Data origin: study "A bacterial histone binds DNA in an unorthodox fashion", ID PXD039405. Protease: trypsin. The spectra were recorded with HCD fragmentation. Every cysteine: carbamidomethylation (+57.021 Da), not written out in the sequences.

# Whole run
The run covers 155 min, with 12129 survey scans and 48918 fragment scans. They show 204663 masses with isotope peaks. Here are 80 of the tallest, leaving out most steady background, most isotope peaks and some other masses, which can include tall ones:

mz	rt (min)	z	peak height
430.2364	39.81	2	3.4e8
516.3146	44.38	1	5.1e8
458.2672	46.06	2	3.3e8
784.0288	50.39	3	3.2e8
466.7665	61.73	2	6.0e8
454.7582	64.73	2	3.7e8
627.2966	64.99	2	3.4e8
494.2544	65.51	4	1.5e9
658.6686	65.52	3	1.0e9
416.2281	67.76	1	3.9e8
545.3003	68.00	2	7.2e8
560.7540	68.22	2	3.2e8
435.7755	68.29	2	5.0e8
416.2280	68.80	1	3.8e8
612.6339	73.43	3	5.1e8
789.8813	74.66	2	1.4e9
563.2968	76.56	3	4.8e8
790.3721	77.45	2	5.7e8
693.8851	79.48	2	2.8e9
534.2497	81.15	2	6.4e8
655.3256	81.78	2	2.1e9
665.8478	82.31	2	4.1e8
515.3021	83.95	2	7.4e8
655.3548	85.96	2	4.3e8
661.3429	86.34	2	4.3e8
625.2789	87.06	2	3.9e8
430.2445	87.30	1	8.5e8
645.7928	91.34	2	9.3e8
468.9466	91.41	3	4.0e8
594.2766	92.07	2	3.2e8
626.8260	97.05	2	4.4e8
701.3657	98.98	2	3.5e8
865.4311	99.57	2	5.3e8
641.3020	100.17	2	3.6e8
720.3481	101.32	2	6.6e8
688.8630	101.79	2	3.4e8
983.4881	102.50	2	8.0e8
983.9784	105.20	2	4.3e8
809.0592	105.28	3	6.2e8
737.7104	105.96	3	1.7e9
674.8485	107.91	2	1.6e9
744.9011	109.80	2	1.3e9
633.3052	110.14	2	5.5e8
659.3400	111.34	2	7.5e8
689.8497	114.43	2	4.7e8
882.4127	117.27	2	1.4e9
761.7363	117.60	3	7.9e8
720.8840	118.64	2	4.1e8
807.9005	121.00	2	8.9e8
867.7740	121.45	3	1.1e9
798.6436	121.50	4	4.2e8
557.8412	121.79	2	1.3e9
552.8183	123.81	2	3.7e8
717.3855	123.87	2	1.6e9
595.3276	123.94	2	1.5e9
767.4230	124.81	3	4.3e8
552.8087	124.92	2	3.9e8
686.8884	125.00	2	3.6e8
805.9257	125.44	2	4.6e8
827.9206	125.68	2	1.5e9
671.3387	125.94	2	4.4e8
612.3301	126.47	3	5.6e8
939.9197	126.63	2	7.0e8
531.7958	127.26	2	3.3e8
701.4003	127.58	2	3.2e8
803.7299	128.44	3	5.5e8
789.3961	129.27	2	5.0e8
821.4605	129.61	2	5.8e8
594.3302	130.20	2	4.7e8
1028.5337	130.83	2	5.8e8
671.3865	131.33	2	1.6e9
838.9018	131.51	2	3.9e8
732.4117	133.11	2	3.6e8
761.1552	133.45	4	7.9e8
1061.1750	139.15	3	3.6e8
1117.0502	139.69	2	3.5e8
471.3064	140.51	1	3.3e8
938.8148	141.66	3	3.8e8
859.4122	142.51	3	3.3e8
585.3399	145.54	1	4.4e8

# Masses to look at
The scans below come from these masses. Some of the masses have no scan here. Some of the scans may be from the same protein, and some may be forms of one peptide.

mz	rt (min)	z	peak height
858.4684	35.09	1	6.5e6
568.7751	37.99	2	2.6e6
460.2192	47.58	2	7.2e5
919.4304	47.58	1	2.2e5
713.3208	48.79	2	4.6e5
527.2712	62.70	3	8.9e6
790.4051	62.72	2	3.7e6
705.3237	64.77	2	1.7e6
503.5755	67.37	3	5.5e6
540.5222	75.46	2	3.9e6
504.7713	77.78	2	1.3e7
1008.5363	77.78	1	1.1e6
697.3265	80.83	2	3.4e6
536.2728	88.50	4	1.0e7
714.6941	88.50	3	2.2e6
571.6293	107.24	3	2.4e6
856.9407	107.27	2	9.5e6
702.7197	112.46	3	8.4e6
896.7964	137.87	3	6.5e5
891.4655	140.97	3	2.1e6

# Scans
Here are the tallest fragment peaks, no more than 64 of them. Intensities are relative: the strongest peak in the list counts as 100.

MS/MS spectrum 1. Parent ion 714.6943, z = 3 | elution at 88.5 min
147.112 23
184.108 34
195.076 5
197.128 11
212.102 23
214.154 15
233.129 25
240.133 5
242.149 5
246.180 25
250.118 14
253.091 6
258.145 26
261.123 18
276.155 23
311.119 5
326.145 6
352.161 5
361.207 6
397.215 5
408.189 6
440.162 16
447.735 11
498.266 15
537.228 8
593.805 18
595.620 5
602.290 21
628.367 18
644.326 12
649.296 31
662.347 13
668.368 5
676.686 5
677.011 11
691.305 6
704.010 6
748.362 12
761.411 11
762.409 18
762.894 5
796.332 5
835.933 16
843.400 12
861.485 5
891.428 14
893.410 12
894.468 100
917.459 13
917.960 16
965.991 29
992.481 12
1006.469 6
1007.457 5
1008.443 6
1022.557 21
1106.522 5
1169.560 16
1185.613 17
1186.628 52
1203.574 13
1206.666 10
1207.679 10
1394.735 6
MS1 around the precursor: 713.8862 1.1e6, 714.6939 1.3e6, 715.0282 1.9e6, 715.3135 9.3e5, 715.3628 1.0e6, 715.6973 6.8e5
Proposed sequence: NPPYFEGMALKPEAVHDVK
Chance of being right: 99%
Peak labels:
147.112,y1+
184.108,a2+
195.076,b2-NH3+
212.102,b2+
246.180,y2+
352.161,VHD internal
361.207,y3+
408.189,PYF internal
447.735,y8++
498.266,y4+
644.326,y17+++
649.296,PEAVHD internal
668.368,y6+
691.305,PPYFEG internal
835.933,y15++
891.428,b16++
894.468,y8+
917.459,y16++
917.960,y16++ isotope
965.991,y17++
1022.557,y9+
1206.666,y11+
1207.679,y11+ isotope
1394.735,y13+

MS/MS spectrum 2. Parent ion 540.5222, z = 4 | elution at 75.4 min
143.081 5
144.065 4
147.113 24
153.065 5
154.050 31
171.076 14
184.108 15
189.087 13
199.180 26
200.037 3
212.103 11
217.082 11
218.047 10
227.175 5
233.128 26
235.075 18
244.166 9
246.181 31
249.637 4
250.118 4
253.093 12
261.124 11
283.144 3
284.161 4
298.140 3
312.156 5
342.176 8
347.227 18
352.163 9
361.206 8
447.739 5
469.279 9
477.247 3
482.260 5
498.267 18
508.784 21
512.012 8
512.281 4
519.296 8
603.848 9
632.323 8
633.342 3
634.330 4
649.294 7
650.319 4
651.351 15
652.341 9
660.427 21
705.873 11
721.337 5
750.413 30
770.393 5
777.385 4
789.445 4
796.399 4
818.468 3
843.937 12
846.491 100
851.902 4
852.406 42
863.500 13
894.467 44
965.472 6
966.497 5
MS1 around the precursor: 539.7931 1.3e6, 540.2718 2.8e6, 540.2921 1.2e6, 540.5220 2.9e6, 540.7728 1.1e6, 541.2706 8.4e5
Proposed sequence: NPPYFEGM[Oxidation]ALKPEAVHDVK picked at isotope +1
Chance of being right: 99%
Peak labels:
147.113,y1+
184.108,a2+
212.103,b2+
246.181,y2+
249.637,y4++
298.140,PEA internal
352.163,VHD internal
361.206,y3+
447.739,y8++
498.267,y4+
603.848,y11++
649.294,PEAVHD internal
651.351,y6-NH3+
705.873,y13++
770.393,y14++
843.937,y15++
894.467,y8+
965.472,y17-NH3++

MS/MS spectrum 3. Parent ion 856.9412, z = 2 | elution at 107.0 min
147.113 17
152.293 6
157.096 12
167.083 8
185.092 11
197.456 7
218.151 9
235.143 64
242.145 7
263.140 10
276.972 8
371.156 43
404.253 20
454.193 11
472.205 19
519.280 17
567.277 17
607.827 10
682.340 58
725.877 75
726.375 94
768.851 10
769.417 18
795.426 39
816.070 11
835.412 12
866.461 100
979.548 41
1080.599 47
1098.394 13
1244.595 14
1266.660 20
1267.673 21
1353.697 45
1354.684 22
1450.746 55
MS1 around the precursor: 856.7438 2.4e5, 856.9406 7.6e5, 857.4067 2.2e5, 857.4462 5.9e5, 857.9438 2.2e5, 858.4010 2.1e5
Proposed sequence: YVPSGETLAIYDASVK
Chance of being right: 99%
Peak labels:
147.113,y1+
157.096,PS-CO internal
167.083,PS-H2O internal
185.092,PS internal
235.143,a2+
263.140,b2+
371.156,PSGE internal
404.253,y4+
472.205,PSGET internal
519.280,y5+
682.340,y6+
725.877,y14++
726.375,y14++ isotope
795.426,y7+
866.461,y8+
979.548,y9+
1080.599,y10+
1266.660,y12+
1267.673,y12+ isotope
1353.697,y13+
1450.746,y14+

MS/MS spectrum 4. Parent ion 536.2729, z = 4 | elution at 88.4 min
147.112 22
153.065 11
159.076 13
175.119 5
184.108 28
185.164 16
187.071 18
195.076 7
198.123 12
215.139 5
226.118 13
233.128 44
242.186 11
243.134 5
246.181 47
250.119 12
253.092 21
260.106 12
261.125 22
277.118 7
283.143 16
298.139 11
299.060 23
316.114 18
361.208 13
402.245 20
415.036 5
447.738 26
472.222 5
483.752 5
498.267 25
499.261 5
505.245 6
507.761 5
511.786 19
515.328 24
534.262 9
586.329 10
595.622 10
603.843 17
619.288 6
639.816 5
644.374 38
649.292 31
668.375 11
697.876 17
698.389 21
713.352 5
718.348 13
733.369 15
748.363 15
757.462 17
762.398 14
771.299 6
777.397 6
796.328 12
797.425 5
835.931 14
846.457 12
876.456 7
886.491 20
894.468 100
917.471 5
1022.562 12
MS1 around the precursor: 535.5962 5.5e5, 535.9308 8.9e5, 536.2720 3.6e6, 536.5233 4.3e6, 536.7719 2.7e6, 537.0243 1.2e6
Same neutral mass as scan 1, in a different charge state and at about the same time. Shared peaks include that scan's y3+, y4+, y6+, y8+, y8++, y9+, y15++ and y16++.
Proposed sequence: NPPYFEGMALKPEAVHDVK
Chance of being right: 99%
Peak labels:
147.112,y1+
184.108,a2+
195.076,b2-NH3+
246.181,y2+
260.106,GMA internal
298.139,PEA internal
361.208,y3+
447.738,y8++
472.222,b4+
498.267,y4+
505.245,PPYF internal
507.761,y18++++
511.786,y9++
603.843,y11++
619.288,b5+
649.292,PEAVHD internal
668.375,y6+
697.876,y13++
762.398,y14++
835.931,y15++
876.456,y8-H2O+
894.468,y8+
917.471,y16++
1022.562,y9+
Apparently also in the isolation window: GEELEILNR [z=2] - y1+ 175.119, b2+ 187.071, b3+ 316.114, y3+ 402.245, y4+ 515.328, y5+ 644.374, y6+ 757.462

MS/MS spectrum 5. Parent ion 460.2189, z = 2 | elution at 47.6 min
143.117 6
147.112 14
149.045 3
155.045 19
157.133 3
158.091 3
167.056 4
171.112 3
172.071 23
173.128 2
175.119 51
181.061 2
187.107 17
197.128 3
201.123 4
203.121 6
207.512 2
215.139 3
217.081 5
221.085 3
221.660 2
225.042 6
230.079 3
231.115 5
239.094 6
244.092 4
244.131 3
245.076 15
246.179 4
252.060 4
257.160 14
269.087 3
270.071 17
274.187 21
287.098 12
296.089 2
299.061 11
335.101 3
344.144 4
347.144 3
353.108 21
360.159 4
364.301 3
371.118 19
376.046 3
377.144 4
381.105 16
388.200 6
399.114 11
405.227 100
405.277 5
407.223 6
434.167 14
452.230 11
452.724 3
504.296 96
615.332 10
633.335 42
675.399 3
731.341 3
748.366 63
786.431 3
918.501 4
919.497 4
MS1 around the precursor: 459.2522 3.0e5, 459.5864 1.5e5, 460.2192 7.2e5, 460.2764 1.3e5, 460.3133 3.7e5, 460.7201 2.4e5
Proposed sequence: GNDEVMVR
Chance of being right: 99%
Peak labels:
155.045,b2-NH3+
158.091,y1-NH3+
172.071,b2+
175.119,y1+
203.121,VM-CO internal
217.081,DE-CO internal
230.079,ND internal
231.115,VM internal
245.076,DE internal
257.160,y2-NH3+
269.087,b3-H2O+
270.071,b3-NH3+
274.187,y2+
287.098,b3+
344.144,DEV internal
360.159,EVM internal
388.200,y3-NH3+
399.114,b4-NH3+
405.227,y3+
504.296,y4+
615.332,y5-H2O+
633.335,y5+
731.341,y6-NH3+
748.366,y6+

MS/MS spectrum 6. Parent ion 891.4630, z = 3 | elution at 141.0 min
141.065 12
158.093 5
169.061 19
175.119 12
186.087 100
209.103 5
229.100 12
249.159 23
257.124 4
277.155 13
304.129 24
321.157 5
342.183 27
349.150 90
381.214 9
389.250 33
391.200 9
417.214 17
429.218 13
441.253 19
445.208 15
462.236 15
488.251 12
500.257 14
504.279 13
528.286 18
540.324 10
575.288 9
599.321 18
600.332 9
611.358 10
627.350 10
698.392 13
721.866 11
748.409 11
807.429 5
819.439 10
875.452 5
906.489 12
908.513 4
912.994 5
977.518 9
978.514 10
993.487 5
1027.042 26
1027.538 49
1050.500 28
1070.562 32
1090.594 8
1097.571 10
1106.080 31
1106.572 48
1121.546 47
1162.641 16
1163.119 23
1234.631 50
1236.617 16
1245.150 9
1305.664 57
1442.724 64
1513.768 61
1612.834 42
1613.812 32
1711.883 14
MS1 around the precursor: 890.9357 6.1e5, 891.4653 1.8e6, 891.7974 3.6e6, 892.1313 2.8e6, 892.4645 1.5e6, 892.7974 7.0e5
Proposed sequence: ANYLASPMLVVAHALAGNMMIDITR
Chance of being right: 99%
Peak labels:
158.093,a2+
169.061,b2-NH3+
175.119,y1+
186.087,b2+
209.103,AH internal
229.100,PM internal
249.159,YL-CO internal
277.155,YL internal
321.157,a3+
342.183,PML internal
349.150,b3+
389.250,y3+
391.200,NYL internal
429.218,SPML internal
441.253,PMLV internal
445.208,b4-NH3+
462.236,b4+
504.279,y4+
540.324,PMLVV internal
600.332,y5-NH3+
611.358,PMLVVA internal
721.866,y13++
748.409,y6+
912.994,y17++
978.514,y18++
993.487,y8+
1027.042,y19++
1027.538,y19++ isotope
1050.500,y9+
1070.562,y20++
1097.571,y21-NH3++
1106.080,y21++
1106.572,y21++ isotope
1121.546,y10+
1234.631,y11+
1305.664,y12+
1442.724,y13+
1513.768,y14+
1612.834,y15+
1711.883,y16+

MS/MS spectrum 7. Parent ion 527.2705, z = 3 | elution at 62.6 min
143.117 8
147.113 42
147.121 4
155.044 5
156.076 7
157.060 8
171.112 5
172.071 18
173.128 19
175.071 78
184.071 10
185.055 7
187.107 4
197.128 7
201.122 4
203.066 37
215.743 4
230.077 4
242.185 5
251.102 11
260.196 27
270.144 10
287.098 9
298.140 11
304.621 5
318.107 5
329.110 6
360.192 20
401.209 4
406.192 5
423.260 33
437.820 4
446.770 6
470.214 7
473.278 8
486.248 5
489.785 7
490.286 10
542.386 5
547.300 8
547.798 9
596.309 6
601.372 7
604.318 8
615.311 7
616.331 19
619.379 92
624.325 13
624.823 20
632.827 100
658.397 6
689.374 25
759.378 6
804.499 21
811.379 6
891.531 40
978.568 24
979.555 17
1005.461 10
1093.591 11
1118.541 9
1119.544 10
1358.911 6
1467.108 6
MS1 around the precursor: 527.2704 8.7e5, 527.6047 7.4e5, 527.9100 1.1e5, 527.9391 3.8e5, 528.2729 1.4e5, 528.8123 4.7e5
Proposed sequence: DSLGNDSSGKPVYLK
Chance of being right: 99%
Peak labels:
143.117,LG-CO internal
147.113,y1+
171.112,LG internal
172.071,GN internal
173.128,SL-CO internal
175.071,a2+
185.055,b2-H2O+
197.128,PV internal
201.122,SL internal
203.066,b2+
230.077,ND internal
242.185,y2-H2O+
260.196,y2+
287.098,GND internal
298.140,b3-H2O+
360.192,PVY internal
423.260,y3+
473.278,PVYL internal
489.785,y9++
547.300,y10++
547.798,y10++ isotope
604.318,y11++
619.379,y5+
624.325,y12-NH3++
624.823,y12-NH3++ isotope
632.827,y12++
689.374,y13++
804.499,y7+
891.531,y8+
978.568,y9+
1093.591,y10+

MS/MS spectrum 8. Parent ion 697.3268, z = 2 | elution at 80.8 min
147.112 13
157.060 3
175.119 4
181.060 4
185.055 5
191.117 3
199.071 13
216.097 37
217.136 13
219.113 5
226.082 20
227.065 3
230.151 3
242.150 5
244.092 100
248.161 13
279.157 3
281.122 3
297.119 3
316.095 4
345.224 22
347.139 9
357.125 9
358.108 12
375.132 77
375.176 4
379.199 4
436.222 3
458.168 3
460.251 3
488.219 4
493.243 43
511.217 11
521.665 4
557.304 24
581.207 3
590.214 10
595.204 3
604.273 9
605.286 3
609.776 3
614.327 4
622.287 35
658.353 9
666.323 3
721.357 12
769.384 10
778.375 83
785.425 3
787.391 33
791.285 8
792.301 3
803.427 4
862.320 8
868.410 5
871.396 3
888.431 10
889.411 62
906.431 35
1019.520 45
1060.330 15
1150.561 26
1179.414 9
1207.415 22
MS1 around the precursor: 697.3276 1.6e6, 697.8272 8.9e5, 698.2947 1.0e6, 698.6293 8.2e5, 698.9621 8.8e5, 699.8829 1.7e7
Proposed sequence: NEMLQGVEGGMTK
Chance of being right: 99%
Peak labels:
147.112,y1+
216.097,a2+
226.082,b2-H2O+
227.065,b2-NH3+
230.151,y2-H2O+
242.150,LQ internal
244.092,b2+
248.161,y2+
347.139,a3+
357.125,b3-H2O+
358.108,b3-NH3+
375.132,b3+
379.199,y3+
436.222,y4+
488.219,b4+
493.243,y5+
604.273,y6-H2O+
622.287,y6+
721.357,y7+
778.375,y8+
888.431,y9-H2O+
889.411,y9-NH3+
906.431,y9+
1019.520,y10+
1150.561,y11+

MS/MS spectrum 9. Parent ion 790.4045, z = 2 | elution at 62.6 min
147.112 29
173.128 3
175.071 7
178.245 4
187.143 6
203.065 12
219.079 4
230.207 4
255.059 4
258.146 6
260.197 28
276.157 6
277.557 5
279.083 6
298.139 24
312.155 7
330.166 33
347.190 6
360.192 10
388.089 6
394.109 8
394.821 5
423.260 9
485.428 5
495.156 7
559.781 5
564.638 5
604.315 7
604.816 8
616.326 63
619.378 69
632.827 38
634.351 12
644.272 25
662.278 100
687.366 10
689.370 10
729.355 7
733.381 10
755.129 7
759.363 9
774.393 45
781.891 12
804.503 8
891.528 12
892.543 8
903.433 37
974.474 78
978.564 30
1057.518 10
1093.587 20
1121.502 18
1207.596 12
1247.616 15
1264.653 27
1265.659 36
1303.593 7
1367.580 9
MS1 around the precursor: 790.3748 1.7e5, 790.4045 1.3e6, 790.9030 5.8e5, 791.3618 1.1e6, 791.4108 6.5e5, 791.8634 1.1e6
The same neutral mass as scan 7, in a different charge state and at about the same time. Recurring here: scan 7's y5+, y7+, y8+, y9+, y10+, y11++, y12++ and y13++.
Proposed sequence: DSLGNDSSGKPVYLK
Chance of being right: 99%
Peak labels:
147.112,y1+
175.071,a2+
203.065,b2+
258.146,SLG internal
260.197,y2+
298.139,b3-H2O+
360.192,PVY internal
423.260,y3+
604.315,y11++
604.816,y11++ isotope
619.378,y5+
632.827,y12++
689.370,y13++
781.891,parent-NH3++
804.503,y7+
891.528,y8+
978.564,y9+
1093.587,y10+
1247.616,y12-NH3+
1264.653,y12+
1265.659,y12+ isotope
1303.593,b13-NH3+
Apparently also in the isolation window: ITDM[Oxidation]MAESAPTAAEK [z=2] - y2+ 276.157, b3+ 330.166, y3+ 347.190, y6+ 616.326, y7+ 687.366, y8+ 774.393, y10+ 974.474, y13+ 1367.580

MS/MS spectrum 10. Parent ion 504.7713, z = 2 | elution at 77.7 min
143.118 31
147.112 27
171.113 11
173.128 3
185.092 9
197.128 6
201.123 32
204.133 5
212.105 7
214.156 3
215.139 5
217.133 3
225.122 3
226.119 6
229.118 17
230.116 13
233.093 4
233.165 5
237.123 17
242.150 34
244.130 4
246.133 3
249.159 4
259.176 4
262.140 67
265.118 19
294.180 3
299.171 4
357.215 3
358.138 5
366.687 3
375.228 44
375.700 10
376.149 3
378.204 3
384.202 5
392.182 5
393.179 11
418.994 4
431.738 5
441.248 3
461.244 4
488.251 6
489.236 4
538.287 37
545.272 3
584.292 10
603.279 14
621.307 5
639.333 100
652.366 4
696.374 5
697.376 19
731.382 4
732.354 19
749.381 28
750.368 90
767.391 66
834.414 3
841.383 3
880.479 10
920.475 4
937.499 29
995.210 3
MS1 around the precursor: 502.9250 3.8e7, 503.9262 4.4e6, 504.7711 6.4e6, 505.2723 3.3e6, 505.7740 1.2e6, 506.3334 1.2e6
Proposed sequence: AGLQTYLDK
Chance of being right: 99%
Peak labels:
143.118,GL-CO internal
147.112,y1+
171.113,GL internal
201.123,LD-CO internal
214.156,a3+
229.118,LD internal
237.123,TY-CO internal
242.150,b3+
244.130,y2-H2O+
262.140,y2+
265.118,TY internal
299.171,GLQ internal
357.215,y3-H2O+
375.228,y3+
378.204,TYL internal
384.202,y6++
392.182,YLD internal
393.179,QTY internal
431.738,y7-H2O++
538.287,y4+
639.333,y5+
749.381,y6-H2O+
750.368,y6-NH3+
767.391,y6+
880.479,y7+
920.475,y8-NH3+
937.499,y8+

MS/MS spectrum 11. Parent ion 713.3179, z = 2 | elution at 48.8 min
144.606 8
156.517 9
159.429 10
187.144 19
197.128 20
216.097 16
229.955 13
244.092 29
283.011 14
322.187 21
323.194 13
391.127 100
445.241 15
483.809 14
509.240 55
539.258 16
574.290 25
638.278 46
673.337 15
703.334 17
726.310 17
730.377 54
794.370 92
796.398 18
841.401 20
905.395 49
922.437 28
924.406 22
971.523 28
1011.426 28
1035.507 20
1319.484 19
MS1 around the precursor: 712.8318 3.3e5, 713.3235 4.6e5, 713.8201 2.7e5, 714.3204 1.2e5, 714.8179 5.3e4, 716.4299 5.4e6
Proposed sequence: NEM[Oxidation]LQGVEGGM[Oxidation]TK
Chance of being right: 99%
Peak labels:
216.097,a2+
244.092,b2+
391.127,b3+
445.241,y5-CH4SO+
509.240,y5+
638.278,y6+
794.370,y8+
905.395,y9-NH3+
922.437,y9+
1035.507,y10+

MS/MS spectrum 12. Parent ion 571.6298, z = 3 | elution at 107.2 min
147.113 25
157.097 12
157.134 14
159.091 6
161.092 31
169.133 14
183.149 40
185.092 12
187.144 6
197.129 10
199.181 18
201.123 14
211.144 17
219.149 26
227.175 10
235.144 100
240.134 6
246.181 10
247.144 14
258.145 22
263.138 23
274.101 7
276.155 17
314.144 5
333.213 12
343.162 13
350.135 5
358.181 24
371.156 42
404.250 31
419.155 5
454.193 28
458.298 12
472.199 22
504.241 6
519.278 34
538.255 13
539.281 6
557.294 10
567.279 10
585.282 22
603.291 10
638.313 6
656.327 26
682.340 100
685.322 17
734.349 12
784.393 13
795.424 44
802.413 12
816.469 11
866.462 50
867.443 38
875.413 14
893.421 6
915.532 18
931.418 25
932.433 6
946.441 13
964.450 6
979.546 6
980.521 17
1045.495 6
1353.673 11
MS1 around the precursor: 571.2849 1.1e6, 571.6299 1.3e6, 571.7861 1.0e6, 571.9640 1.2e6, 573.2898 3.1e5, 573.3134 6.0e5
The same neutral mass as scan 3, in a different charge state and at about the same time. Recurring here: that scan's b2+, y1+, y4+, y5+, y6+, y7+, y8+ and y9+.
Proposed sequence: YVPSGETLAIYDASVK
Chance of being right: 99%
Peak labels:
147.113,y1+
235.144,a2+
240.134,ASV-H2O internal
246.181,y2+
258.145,ASV internal
263.138,b2+
274.101,SGE internal
333.213,y3+
350.135,YDA internal
371.156,PSGE internal
404.250,y4+
504.241,b5+
519.278,y5+
682.340,y6+
795.424,y7+
866.462,y8+
979.546,y9+

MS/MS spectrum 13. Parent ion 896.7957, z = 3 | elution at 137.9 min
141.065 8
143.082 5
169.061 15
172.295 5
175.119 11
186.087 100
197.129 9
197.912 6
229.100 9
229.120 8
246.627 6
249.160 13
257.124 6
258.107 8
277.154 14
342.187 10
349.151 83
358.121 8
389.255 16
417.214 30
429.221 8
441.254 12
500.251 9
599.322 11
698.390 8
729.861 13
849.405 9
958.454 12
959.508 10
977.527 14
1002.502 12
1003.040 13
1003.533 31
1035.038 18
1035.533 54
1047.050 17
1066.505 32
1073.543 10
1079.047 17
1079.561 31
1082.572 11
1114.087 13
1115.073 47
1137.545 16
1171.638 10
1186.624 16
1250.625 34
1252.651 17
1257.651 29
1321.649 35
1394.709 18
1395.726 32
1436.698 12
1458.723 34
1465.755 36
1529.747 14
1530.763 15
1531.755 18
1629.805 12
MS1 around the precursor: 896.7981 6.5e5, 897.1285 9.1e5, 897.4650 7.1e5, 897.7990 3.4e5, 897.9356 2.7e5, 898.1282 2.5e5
Compared with scan 6, this peptide measures about 16.00 Da heavier. Shared peaks include scan 6's b2+, b3+, y1+ and y3+. Shifted by that mass: that scan's y9+ to 1066.505, y10+ to 1137.545, y11+ to 1250.625, y12+ to 1321.649, y13+ to 1458.723.
Proposed sequence: ANYLASPMLVVAHALAGNMM[Oxidation]IDITR
Chance of being right: 50%
Other possibilities: ANYLASPMLVVAHALAGNM[Oxidation]MIDITR (45%)
Peak labels, assuming the first:
169.061,b2-NH3+
175.119,y1+
186.087,b2+
229.100,PM internal
229.120,ID internal
249.160,YL-CO internal
277.154,YL internal
342.187,PML internal
349.151,b3+
389.255,y3+
429.221,SPML internal
441.254,PMLV internal
729.861,y13++
1002.502,y9-CH4SO+
1003.040,y19-CH4SO++
1035.038,y19++
1066.505,y9+
1073.543,y10-CH4SO+
1114.087,y21++
1137.545,y10+
1186.624,y11-CH4SO+
1250.625,y11+
1257.651,b24++
1321.649,y12+
1458.723,y13+
1465.755,y14-CH4SO+
1529.747,y14+
1530.763,y14+ isotope
1531.755,y14+ 2nd isotope

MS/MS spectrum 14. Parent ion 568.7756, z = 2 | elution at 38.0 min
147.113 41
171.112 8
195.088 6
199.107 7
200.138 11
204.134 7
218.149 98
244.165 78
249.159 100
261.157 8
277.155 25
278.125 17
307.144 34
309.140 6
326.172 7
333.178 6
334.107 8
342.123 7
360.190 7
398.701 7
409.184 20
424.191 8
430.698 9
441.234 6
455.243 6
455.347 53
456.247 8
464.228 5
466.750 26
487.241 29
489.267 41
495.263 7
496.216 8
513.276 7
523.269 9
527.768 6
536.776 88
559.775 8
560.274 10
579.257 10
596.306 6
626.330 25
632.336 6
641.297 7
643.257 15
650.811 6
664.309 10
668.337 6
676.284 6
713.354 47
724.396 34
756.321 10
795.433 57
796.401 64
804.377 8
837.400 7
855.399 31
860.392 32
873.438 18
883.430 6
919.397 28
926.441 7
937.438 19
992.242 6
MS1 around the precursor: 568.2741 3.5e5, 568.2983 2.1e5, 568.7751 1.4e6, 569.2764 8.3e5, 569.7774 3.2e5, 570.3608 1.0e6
Proposed sequence: YLM[Oxidation]SHGVDAK
Chance of being right: 99%
Peak labels:
147.113,y1+
200.138,y2-H2O+
218.149,y2+
249.159,a2+
277.155,b2+
333.178,y3+
360.190,b3-CH4SO+
398.701,y8-CH4SO++
409.184,HGVD internal
424.191,b3+
430.698,y8++
455.243,y9-CH4SO++
487.241,y9++
489.267,y5+
536.776,parent-CH4SO++
559.775,parent-H2O++
560.274,parent-H2O++ isotope
626.330,y6+
713.354,y7+
804.377,b7+
855.399,b8-CH4SO+
860.392,y8+
919.397,b8+
926.441,b9-CH4SO+

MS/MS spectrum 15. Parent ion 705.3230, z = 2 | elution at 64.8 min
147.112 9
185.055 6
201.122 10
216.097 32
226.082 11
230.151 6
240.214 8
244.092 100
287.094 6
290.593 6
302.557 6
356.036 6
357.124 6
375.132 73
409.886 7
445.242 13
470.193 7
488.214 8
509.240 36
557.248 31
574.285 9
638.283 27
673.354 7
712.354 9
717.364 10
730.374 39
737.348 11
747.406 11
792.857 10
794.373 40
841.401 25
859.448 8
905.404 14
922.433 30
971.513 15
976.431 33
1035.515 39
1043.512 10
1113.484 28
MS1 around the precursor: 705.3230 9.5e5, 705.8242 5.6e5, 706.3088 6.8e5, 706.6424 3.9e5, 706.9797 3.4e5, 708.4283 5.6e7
Relative to scan 11, this peptide measures about 15.99 Da lighter. The peaks in common include scan 11's b2+, y5+, y6+, y8+, y9+ and y10+. Shifted by that mass: scan 11's b3+ to 375.132.
Proposed sequence: NEMLQGVEGGM[Oxidation]TK
Chance of being right: 99%
Peak labels:
147.112,y1+
216.097,a2+
226.082,b2-H2O+
230.151,y2-H2O+
244.092,b2+
357.124,b3-H2O+
375.132,b3+
445.242,y5-CH4SO+
488.214,b4+
509.240,y5+
574.285,y6-CH4SO+
638.283,y6+
673.354,y7-CH4SO+
730.374,y8-CH4SO+
737.348,y7+
794.373,y8+
905.404,y9-NH3+
922.433,y9+
971.513,y10-CH4SO+
1035.515,y10+

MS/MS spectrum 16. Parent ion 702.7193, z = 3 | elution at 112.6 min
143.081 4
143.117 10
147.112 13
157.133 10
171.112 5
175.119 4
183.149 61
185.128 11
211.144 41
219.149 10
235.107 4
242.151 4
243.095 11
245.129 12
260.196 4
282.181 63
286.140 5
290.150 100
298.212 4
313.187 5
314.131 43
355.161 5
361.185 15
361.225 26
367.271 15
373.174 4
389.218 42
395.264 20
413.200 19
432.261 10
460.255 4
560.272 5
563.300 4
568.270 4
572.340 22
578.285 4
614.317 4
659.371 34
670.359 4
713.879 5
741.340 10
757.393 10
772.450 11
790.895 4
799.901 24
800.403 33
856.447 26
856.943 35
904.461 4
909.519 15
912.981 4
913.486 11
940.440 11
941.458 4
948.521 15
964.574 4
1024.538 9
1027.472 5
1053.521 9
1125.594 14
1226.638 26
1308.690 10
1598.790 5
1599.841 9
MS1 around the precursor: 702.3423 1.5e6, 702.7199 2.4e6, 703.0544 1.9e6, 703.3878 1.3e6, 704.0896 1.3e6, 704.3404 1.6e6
Proposed sequence: PLAILGDSITTDHISPAGSIK
Chance of being right: 99%
Peak labels:
143.117,LG-CO internal
147.112,y1+
157.133,LA-CO internal
171.112,LG internal
183.149,a2+
185.128,LA internal
211.144,b2+
260.196,y2+
282.181,b3+
286.140,LGD internal
298.212,LAI internal
367.271,a4+
373.174,LGDS internal
395.264,b4+
563.300,y11++
572.340,y6+
659.371,y7+
670.359,y13++
713.879,y14++
772.450,y8+
790.895,y16-H2O++
799.901,y16++
800.403,y16++ isotope
856.447,y17++
856.943,y17++ isotope
904.461,y18-NH3++
909.519,y9+
912.981,y18++
1024.538,y10+
1125.594,y11+
1226.638,y12+
1598.790,y16+

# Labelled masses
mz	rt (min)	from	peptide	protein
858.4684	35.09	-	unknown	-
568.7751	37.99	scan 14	YLM[Oxidation]SHGVDAK	acnA
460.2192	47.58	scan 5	GNDEVMVR	acnA
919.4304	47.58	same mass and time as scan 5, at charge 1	GNDEVMVR	acnA
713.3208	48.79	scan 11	NEM[Oxidation]LQGVEGGM[Oxidation]TK	acnA
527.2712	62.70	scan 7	DSLGNDSSGKPVYLK	acnA
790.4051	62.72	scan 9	DSLGNDSSGKPVYLK	acnA
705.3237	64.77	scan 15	NEMLQGVEGGM[Oxidation]TK	acnA
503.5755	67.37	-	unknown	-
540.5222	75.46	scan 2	NPPYFEGM[Oxidation]ALKPEAVHDVK picked at isotope +1	acnA
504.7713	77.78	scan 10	AGLQTYLDK	acnA
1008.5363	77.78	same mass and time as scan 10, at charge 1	AGLQTYLDK	acnA
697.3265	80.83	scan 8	NEMLQGVEGGMTK	acnA
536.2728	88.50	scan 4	NPPYFEGMALKPEAVHDVK	acnA
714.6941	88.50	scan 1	NPPYFEGMALKPEAVHDVK	acnA
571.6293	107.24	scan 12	YVPSGETLAIYDASVK	acnA
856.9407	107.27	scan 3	YVPSGETLAIYDASVK	acnA
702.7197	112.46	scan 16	PLAILGDSITTDHISPAGSIK	acnA
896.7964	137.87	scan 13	ANYLASPMLVVAHALAGNMM[Oxidation]IDITR (site uncertain)	acnA
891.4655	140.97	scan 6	ANYLASPMLVVAHALAGNMMIDITR	acnA

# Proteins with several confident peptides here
- Scans 1, 2, 3, 4, 5, 6, 7, 8, 9, 10, 11, 12, 13, 14, 15 and 16: 9 peptides of Aconitate hydratase (acnA, Q6MIH9). These scans cover residues 486-494, 549-588, 645-663, 667-687, 695-704, 714-721 and 731-759 of its 894 residues.